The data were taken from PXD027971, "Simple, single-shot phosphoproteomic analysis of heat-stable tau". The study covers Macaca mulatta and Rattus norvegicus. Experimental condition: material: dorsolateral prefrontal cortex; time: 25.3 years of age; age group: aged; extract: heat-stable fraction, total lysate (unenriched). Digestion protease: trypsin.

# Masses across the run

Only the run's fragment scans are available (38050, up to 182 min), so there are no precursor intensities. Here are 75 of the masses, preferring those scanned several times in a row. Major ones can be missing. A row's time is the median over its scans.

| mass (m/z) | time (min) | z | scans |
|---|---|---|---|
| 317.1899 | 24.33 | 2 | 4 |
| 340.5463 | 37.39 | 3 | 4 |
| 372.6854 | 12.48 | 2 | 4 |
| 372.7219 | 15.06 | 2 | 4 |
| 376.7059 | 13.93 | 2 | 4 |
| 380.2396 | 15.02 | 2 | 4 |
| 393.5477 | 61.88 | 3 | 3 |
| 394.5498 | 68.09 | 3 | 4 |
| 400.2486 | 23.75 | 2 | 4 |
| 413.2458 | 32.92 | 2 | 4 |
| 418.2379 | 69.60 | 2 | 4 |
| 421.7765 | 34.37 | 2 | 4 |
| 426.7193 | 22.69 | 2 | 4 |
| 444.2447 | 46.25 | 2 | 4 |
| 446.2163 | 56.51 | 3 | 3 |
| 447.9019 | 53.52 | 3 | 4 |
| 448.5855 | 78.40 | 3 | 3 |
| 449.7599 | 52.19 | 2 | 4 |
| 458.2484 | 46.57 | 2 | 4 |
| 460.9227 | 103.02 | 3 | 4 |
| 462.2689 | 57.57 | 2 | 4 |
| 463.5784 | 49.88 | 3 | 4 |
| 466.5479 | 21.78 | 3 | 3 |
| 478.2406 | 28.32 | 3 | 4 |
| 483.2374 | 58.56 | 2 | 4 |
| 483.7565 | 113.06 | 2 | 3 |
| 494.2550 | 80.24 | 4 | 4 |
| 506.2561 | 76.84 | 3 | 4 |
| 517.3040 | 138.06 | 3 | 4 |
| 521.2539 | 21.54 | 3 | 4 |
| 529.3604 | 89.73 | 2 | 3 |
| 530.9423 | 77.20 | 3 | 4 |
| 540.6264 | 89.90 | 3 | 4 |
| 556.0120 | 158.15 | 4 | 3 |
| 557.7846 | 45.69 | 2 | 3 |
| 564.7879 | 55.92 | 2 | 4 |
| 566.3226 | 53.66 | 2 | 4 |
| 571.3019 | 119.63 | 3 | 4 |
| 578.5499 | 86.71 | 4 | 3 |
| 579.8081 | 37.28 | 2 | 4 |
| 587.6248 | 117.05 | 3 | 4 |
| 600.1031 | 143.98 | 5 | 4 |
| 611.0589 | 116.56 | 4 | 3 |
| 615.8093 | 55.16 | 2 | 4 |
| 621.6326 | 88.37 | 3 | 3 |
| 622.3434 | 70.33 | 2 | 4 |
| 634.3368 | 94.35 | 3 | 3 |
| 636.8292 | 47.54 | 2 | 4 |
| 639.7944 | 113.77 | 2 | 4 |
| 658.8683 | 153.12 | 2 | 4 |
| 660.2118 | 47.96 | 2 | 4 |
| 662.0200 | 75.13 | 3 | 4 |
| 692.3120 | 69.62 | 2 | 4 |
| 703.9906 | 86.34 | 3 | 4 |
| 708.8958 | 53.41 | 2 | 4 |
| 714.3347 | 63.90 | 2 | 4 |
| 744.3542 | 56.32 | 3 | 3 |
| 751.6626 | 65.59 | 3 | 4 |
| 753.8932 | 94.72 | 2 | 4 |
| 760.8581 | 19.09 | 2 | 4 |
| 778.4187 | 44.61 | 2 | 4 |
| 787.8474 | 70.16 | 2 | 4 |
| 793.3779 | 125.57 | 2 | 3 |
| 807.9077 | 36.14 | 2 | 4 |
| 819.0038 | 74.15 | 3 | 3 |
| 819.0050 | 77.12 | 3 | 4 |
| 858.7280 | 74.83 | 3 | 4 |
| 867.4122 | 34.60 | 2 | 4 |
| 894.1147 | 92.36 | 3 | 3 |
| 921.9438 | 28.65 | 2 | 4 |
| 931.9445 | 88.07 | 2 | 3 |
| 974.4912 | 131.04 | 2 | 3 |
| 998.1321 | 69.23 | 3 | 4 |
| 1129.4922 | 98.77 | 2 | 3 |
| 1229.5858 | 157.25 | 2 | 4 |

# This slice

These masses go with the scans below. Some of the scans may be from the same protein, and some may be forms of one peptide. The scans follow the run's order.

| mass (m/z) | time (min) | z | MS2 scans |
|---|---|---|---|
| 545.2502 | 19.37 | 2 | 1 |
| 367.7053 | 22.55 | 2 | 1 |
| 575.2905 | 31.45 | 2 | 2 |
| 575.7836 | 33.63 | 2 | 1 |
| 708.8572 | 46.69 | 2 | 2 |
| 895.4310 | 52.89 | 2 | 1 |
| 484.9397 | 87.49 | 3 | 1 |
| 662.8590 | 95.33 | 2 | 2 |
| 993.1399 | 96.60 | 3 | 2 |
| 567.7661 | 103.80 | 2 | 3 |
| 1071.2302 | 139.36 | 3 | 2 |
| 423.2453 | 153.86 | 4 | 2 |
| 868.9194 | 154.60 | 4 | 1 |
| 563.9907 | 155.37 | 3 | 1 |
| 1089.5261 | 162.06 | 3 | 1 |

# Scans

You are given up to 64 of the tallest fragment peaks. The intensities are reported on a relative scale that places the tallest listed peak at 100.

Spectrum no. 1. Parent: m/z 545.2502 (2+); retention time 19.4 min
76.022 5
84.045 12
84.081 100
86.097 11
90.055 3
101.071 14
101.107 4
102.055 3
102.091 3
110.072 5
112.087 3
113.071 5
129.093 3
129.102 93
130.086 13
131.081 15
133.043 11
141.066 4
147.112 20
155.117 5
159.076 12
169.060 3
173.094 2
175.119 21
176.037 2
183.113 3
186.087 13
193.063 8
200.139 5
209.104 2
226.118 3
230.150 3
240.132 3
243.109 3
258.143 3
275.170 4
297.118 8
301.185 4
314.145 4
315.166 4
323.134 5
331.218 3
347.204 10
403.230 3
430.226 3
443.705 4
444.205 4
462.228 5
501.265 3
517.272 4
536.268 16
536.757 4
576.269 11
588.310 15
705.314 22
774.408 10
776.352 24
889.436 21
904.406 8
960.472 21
Labelled peaks:
ion	m/z
Imm-E-H2O	84.045
Imm-Q	101.071
Imm-E	102.055
Imm-R-NH3	112.087
b2-NH3	169.060
y1	175.119
b2	186.087
b3-NH3	297.118
b3	314.145
y3	347.204
y8-H2O²⁺	443.705
y8-H2O²⁺ isotope	444.205
y4	462.228
y5	576.269
y6	705.314
y7	776.352
y8	904.406
Best hit: ANQAENDATR (prob. 99%)

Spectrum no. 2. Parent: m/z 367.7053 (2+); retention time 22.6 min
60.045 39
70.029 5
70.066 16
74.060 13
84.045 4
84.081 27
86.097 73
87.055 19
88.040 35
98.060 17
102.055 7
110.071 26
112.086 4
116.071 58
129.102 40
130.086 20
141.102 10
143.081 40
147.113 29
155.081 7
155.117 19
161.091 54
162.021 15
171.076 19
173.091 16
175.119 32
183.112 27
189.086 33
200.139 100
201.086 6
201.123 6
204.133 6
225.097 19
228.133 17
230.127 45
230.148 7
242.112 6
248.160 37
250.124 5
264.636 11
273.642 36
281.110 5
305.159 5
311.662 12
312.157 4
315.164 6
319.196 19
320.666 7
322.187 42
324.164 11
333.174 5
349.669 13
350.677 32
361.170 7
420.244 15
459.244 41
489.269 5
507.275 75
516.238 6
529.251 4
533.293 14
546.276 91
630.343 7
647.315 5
Labelled peaks:
ion	m/z
Imm-S	60.045
Imm-T	74.060
Imm-K-NH3	84.081
Imm-L/I	86.097
a1	87.055
y1-H2O	129.102
y1-NH3	130.086
y1	147.113
a2	200.139
b2	228.133
y2-H2O	230.148
y2	248.160
b3	315.164
y3	319.196
internal-STAT	361.170
y4	420.244
y5-H2O	489.269
y5	507.275
Best hit: NLSTATK (prob. 98%)

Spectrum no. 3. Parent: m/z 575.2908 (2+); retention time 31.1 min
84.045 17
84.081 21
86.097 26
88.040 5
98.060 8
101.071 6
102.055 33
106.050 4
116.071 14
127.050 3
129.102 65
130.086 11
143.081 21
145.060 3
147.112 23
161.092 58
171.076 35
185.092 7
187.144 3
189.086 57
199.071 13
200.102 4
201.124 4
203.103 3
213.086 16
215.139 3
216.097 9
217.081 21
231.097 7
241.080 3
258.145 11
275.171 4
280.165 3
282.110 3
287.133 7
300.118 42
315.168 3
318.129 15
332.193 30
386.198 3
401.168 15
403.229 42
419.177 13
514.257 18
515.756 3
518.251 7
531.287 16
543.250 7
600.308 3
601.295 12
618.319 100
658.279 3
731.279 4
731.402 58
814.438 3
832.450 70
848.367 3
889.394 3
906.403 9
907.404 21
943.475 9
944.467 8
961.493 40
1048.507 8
Labelled peaks:
ion	m/z
Imm-E-H2O	84.045
Imm-K-NH3	84.081
Imm-L/I	86.097
Imm-Q	101.071
Imm-E	102.055
y1-H2O	129.102
y1-NH3	130.086
y1	147.112
a2	161.092
b2-H2O	171.076
internal-TL-CO	187.144
b2	189.086
internal-SE-H2O	199.071
internal-QA	200.102
internal-LS	201.124
internal-ET-CO	203.103
internal-ET-H2O	213.086
internal-TL	215.139
internal-SQ	216.097
internal-SE	217.081
internal-ET	231.097
y2-NH3	258.145
y2	275.171
internal-SQA	287.133
b3-H2O	300.118
y3-NH3	315.168
b3	318.129
y3	332.193
b4-H2O	401.168
y4	403.229
b4	419.177
y10-H2O²⁺	515.756
y5	531.287
y6-H2O	600.308
y6-NH3	601.295
y6	618.319
y7	731.402
y8-H2O	814.438
y8	832.450
y9-H2O	943.475
y9-NH3	944.467
y9	961.493
Best hit: TSETLSQAGQK (prob. 99%)

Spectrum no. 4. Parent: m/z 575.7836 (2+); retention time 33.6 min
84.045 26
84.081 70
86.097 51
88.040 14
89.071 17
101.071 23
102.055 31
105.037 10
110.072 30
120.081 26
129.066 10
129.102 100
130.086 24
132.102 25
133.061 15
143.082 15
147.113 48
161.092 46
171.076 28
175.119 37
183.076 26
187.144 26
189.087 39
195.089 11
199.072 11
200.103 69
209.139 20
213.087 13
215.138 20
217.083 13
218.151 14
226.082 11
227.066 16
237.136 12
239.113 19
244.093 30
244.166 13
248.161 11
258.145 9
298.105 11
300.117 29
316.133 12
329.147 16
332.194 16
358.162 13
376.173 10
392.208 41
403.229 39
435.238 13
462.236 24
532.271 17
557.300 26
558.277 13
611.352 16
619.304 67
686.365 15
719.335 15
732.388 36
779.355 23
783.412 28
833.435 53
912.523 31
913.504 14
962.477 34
Compared with scan 3, this peptide measures about 0.99 Da heavier. Recurring here: that scan's b2, y1, y3 and y4. Shifted by that mass: that scan's y7 to 732.388, y8 to 833.435, y9 to 962.477.
Labelled peaks:
ion	m/z
Imm-E-H2O	84.045
Imm-K-NH3	84.081
Imm-L/I	86.097
Imm-Q	101.071
Imm-E	102.055
y1-H2O	129.102
y1-NH3	130.086
y1	147.113
a2	161.092
b2-H2O	171.076
b2	189.087
y2-NH3	258.145
b3-H2O	300.117
y3	332.194
y4	403.229
y7	732.388
y8	833.435
y9	962.477
Best hit: TSETLSQ(+0.98)AGQK (prob. 99%)

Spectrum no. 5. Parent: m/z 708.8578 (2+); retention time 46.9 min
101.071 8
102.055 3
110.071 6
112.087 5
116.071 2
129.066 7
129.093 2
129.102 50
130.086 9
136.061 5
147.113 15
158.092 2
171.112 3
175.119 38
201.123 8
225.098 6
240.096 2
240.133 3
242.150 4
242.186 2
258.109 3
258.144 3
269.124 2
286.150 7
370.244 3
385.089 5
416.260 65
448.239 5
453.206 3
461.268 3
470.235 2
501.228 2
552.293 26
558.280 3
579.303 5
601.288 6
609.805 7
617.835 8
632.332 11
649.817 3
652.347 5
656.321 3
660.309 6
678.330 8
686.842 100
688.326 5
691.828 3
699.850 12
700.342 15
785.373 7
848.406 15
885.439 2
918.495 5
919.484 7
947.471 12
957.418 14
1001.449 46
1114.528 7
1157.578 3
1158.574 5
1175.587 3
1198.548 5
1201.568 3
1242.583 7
Labelled peaks:
ion	m/z
Imm-Q	101.071
Imm-E	102.055
Imm-R-NH3	112.087
y1-NH3	158.092
a2	171.112
y1	175.119
internal-IQ	242.150
y2-NH3	286.150
y3	416.260
b4-NH3	453.206
b4	470.235
b9²⁺	501.228
y9²⁺	552.293
y10-NH3²⁺	601.288
y10²⁺	609.805
y5	632.332
y11-NH3²⁺	649.817
parent-H2O²⁺	699.850
parent-NH3²⁺	700.342
b7	785.373
y7	848.406
y8	947.471
b9	1001.449
b10	1114.528
y10-NH3	1201.568
b11	1242.583
Best hit: TPDRVSETDIQR (prob. 99%)

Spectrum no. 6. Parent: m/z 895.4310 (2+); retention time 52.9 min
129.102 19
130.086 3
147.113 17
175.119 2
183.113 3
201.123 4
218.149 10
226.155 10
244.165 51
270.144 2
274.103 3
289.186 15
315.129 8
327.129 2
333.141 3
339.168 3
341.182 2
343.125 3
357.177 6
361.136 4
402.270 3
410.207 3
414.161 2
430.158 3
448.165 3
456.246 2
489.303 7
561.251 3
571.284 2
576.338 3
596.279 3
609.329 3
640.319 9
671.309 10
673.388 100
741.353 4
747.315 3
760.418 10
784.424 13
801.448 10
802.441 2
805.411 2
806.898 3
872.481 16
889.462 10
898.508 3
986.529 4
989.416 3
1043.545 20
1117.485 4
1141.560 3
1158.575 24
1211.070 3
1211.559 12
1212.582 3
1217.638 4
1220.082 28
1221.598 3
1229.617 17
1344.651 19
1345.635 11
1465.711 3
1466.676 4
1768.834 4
Labelled peaks: nothing assigned
Best hit: unassigned

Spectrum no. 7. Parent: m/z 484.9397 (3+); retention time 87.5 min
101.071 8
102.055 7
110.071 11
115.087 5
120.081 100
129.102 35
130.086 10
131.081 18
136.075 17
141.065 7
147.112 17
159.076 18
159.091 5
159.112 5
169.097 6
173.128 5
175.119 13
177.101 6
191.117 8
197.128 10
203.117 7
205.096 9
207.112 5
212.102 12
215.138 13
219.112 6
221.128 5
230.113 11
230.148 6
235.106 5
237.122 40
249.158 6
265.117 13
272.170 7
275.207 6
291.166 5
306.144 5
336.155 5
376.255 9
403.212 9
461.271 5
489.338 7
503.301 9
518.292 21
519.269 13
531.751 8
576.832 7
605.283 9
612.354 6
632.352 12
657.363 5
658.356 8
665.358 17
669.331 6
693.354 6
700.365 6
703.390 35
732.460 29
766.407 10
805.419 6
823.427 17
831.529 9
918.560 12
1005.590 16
Labelled peaks:
ion	m/z
Imm-F	120.081
y1-H2O	129.102
y1-NH3	130.086
a2	131.081
b2-H2O	141.065
y1	147.112
b2	159.076
b3-H2O	212.102
b3	230.113
y2	275.207
y3	376.255
y4	489.338
y10²⁺	503.301
y11²⁺	576.832
y12²⁺	612.354
y7	732.460
y8	831.529
y9	918.560
y10	1005.590
Best hit: ASAAFSSVGSVITKK (prob. 99%)
Looks chimeric with: FGTFGGLGSK, 2+, precursor 485.75. Ions: b2 205.096, y3 291.166, b3 306.144, y5 461.271, y6 518.292, y7 665.358, y8 766.407, y9 823.427

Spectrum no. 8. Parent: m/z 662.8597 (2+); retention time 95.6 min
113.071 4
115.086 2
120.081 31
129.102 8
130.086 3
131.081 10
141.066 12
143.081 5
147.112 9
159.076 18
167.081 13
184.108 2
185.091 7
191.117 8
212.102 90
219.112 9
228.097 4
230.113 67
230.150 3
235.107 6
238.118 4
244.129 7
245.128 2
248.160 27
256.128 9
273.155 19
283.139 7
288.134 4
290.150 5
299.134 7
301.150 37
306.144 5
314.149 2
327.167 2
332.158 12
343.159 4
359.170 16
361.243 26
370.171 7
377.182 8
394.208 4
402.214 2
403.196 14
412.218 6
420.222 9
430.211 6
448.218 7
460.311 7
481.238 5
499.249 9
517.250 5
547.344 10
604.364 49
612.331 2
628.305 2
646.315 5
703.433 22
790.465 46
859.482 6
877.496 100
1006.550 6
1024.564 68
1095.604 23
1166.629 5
Against scan 7, this peptide measures about 128.09 Da lighter. Recurring here: that scan's b2, b3 and y1. Moved by the same mass: that scan's y3 to 248.160 (y2 here), y4 to 361.243 (y3 here), y7 to 604.364 (y6 here), y8 to 703.433 (y7 here), y9 to 790.465 (y8 here).
Labelled peaks:
ion	m/z
internal-AA-CO	115.086
Imm-F	120.081
y1-H2O	129.102
y1-NH3	130.086
a2	131.081
b2-H2O	141.066
internal-AA	143.081
y1	147.112
b2	159.076
internal-AF-CO	191.117
b3-H2O	212.102
internal-AF	219.112
b3	230.113
y2-H2O	230.150
internal-FS	235.107
internal-SVG	244.129
y2	248.160
a4	273.155
b4-H2O	283.139
internal-AFS-H2O	288.134
internal-AAF	290.150
b4	301.150
internal-AFS	306.144
y3	361.243
internal-SAAF	377.182
a5	420.222
b5-H2O	430.211
b5	448.218
y4	460.311
y5	547.344
y6	604.364
y7	703.433
y8	790.465
y9-H2O	859.482
y9	877.496
y10-H2O	1006.550
y10	1024.564
y11	1095.604
y12	1166.629
Best hit: ASAAFSSVGSVITK (prob. 99%)

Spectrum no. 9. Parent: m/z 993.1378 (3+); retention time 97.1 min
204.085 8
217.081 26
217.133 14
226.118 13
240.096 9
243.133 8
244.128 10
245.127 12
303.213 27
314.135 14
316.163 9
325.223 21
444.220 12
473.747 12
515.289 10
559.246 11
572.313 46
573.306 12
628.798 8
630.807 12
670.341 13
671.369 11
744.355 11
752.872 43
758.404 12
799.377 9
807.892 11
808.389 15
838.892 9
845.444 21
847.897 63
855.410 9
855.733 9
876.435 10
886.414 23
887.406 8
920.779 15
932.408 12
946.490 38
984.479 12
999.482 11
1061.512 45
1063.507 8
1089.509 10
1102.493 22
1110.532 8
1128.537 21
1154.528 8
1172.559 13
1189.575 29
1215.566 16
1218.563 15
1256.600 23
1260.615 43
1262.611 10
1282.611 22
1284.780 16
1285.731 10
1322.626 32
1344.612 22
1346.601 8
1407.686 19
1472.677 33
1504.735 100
Labelled peaks: nothing assigned
Best hit: unknown
A peptide near this m/z would explain some peaks: SEPVKEESSELEQPFAQDTSSVGPDRK, 3+, precursor 992.81. Ions: b2 217.081, y2 303.213, b3 314.135, y5 572.313, b6 670.341, y8 845.444, b8 886.414, y9 946.490, b10 1102.493, y11 1189.575, b11 1215.566, y12 1260.615, b12 1344.612, y13 1407.686, b13 1472.677, y14 1504.735

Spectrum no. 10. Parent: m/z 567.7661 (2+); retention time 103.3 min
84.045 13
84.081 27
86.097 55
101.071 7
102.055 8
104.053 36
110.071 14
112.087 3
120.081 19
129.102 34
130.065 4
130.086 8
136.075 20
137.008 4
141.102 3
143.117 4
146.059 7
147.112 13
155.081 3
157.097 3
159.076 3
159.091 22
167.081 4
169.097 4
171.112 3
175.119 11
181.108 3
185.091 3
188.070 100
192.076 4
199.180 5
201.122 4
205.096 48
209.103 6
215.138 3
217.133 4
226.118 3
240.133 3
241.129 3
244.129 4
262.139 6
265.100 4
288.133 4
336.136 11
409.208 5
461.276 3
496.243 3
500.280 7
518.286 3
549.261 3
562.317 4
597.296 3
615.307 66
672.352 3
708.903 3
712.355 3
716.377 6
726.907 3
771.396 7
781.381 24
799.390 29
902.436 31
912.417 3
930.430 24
Labelled peaks:
ion	m/z
Imm-E-H2O	84.045
Imm-L/I	86.097
Imm-E	102.055
Imm-M	104.053
Imm-R-NH3	112.087
internal-PS-CO	157.097
Imm-W	159.091
internal-PS-H2O	167.081
internal-PS	185.091
y1	205.096
b2-NH3	241.129
y2	336.136
b4	500.280
b5-H2O	597.296
b5	615.307
b6	712.355
a7	771.396
b7-H2O	781.381
b7	799.390
a8	902.436
b8-H2O	912.417
b8	930.430
Best hit: TRLEDPSMW (prob. 99%)

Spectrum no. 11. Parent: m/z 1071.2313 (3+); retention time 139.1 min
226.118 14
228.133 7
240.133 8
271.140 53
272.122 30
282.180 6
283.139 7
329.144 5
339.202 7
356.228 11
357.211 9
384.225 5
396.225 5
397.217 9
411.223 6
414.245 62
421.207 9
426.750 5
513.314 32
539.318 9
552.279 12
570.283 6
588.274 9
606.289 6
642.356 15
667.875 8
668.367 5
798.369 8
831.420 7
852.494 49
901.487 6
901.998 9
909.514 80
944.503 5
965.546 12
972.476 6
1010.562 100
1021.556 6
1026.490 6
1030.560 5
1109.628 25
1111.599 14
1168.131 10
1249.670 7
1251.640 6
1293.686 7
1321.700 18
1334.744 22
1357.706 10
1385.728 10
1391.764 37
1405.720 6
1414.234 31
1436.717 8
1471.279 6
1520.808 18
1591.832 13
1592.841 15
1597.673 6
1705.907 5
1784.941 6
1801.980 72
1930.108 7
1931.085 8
Labelled peaks:
ion	m/z
internal-PQ	226.118
internal-NI	228.133
internal-PAA	240.133
b3	271.140
internal-PLA	282.180
internal-GPQ	283.139
internal-VPAA	339.202
a4	356.228
b4	384.225
y4-NH3	397.217
internal-PLAE	411.223
y4	414.245
internal-YEK	421.207
y8²⁺	426.750
y5	513.314
b7-NH3	552.279
y6	642.356
y13²⁺	667.875
y8	852.494
y18²⁺	901.487
y9	909.514
y19²⁺	965.546
b11-NH3	972.476
y10	1010.562
y20-NH3²⁺	1021.556
y11	1109.628
y21²⁺	1111.599
y22²⁺	1168.131
y23²⁺	1249.670
y25²⁺	1321.700
y13	1334.744
y27²⁺	1385.728
y14	1391.764
y28-NH3²⁺	1405.720
y28²⁺	1414.234
y15	1520.808
y16	1591.832
y16 isotope	1592.841
y18-NH3	1784.941
y18	1801.980
Best hit: GVNIGGAGSYIYEKPLAEGPQVTGPIEVPAAR with an M+1 precursor (prob. 85%)

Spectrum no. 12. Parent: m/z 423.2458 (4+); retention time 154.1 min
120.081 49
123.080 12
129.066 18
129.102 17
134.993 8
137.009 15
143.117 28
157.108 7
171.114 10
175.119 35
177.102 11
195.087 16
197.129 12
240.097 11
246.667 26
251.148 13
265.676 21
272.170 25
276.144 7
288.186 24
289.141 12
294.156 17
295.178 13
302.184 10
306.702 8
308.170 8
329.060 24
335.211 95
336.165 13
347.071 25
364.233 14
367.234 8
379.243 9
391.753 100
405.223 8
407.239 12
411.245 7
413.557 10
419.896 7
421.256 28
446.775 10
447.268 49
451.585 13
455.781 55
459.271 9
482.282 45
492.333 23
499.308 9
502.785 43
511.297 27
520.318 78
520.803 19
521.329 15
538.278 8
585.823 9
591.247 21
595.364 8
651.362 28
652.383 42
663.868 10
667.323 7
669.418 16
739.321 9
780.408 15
Labelled peaks:
ion	m/z
internal-LG-CO	143.117
y1-H2O	157.108
internal-LG	171.114
y1	175.119
internal-HG	195.087
internal-LH	251.148
y2	272.170
internal-HGV	294.156
y5²⁺	306.702
internal-LHG	308.170
y6²⁺	335.211
b3	364.233
y7²⁺	391.753
internal-LHGV	407.239
y3-NH3	411.245
b4	421.256
y8-NH3²⁺	447.268
y8²⁺	455.781
y4-NH3	482.282
y4	499.308
y9-H2O²⁺	511.297
b5	520.318
y10²⁺	585.823
y5-NH3	595.364
b6	651.362
y6-NH3	652.383
y12²⁺	663.868
y6	669.418
b7	780.408
Best hit: LLHGVMEQLGIARPR (prob. 99%)

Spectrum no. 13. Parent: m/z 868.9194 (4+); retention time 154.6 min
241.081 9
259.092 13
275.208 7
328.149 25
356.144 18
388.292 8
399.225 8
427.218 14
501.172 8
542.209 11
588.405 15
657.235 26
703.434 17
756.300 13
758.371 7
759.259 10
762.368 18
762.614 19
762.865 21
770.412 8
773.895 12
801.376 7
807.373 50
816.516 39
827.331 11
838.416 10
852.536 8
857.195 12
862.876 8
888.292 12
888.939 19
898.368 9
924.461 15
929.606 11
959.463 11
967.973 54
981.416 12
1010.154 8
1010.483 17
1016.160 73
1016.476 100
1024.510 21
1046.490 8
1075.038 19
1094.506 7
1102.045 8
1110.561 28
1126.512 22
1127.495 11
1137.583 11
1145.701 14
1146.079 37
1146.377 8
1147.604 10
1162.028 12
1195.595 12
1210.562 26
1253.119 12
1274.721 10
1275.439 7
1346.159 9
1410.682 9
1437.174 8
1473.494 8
Labelled peaks:
ion	m/z
b3	328.149
internal-PEE	356.144
a4	399.225
b4	427.218
internal-PEEGE	542.209
internal-PEEGED	657.235
y12²⁺	773.895
y13²⁺	838.416
y14²⁺	888.939
y15²⁺	924.461
y16-NH3²⁺	959.463
y16²⁺	967.973
y27³⁺	1016.160
y17²⁺	1024.510
y18²⁺	1075.038
y19-NH3²⁺	1102.045
y19²⁺	1110.561
y20²⁺	1146.079
y21²⁺	1195.595
y22²⁺	1253.119
y24²⁺	1346.159
y25²⁺	1410.682
Best hit: TEPVPEEGEDVAATISATETLSEEEREELRR (prob. 99%)

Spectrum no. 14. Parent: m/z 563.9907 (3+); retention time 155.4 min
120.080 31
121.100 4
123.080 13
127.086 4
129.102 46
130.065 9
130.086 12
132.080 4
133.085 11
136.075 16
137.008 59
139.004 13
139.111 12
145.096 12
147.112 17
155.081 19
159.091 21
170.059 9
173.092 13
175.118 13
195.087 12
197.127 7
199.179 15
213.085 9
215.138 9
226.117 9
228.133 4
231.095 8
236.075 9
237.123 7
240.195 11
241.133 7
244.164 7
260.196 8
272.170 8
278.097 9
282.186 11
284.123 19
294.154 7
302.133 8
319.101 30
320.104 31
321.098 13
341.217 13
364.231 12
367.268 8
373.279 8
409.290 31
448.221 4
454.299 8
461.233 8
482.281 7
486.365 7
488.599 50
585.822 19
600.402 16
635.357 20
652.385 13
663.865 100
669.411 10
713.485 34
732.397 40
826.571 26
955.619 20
The same neutral mass as scan 12, at another charge. Shared peaks include scan 12's b3, y1, y2, y6, y10²⁺ and y12²⁺.
Labelled peaks:
ion	m/z
y1	175.118
a2	199.179
y2	272.170
internal-HGV	294.154
b3	364.231
y4-NH3	482.281
y13³⁺	488.599
y10²⁺	585.822
y11²⁺	635.357
y6-NH3	652.385
y12²⁺	663.865
y6	669.411
y13²⁺	732.397
Best hit: LLHGVMEQLGIARPR (prob. 99%)

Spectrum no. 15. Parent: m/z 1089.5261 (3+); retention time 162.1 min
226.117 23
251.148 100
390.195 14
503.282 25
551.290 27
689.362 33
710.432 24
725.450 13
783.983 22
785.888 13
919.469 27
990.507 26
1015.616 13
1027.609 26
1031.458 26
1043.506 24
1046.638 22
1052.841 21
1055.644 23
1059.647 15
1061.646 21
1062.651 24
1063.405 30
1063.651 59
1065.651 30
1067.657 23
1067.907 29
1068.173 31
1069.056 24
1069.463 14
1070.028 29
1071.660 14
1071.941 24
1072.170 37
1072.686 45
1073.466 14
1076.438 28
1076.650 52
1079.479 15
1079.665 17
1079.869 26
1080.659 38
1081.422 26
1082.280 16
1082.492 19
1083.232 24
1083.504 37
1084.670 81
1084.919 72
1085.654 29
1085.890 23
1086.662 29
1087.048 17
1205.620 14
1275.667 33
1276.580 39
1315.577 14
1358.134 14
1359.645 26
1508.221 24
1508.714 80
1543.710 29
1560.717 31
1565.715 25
Labelled peaks: nothing assigned
Best hit: no confident match

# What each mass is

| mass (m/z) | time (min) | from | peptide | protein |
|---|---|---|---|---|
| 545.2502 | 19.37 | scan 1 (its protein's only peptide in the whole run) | ANQAENDATR | Nuclear receptor corepressor 1 (G7NJ06) (rests on one peptide) |
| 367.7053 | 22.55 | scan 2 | NLSTATK | Prefoldin subunit 3 (G7NSY7) |
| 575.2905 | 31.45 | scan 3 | TSETLSQAGQK | TPD52 |
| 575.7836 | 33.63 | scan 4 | TSETLSQ(+0.98)AGQK | TPD52 |
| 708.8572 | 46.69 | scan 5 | TPDRVSETDIQR | SCG5 |
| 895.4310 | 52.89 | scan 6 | not assigned | - |
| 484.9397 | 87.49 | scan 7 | ASAAFSSVGSVITKK | TPD52 |
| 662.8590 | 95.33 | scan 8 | ASAAFSSVGSVITK | TPD52 |
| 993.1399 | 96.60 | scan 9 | not assigned | - |
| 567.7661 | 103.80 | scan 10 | TRLEDPSMW | NPY |
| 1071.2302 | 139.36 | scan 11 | GVNIGGAGSYIYEKPLAEGPQVTGPIEVPAAR with an M+1 precursor | CRIP2 |
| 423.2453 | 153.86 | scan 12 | LLHGVMEQLGIARPR | SCG5 |
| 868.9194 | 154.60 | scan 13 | TEPVPEEGEDVAATISATETLSEEEREELRR | TPD52 |
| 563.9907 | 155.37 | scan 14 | LLHGVMEQLGIARPR | SCG5 |
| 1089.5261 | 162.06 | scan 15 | not assigned | - |

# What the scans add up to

- Scans 3, 4, 7, 8 and 13: 4 peptides of Tumor protein D52 (TPD52, A0A5F7ZU92). These scans cover residues 164-194 and 252-277 of its 360 residues.
- Scans 5, 12 and 14: 2 peptides of Neuroendocrine protein 7B2 (SCG5, I0FU81). These scans cover residues 31-57 of its 212 residues.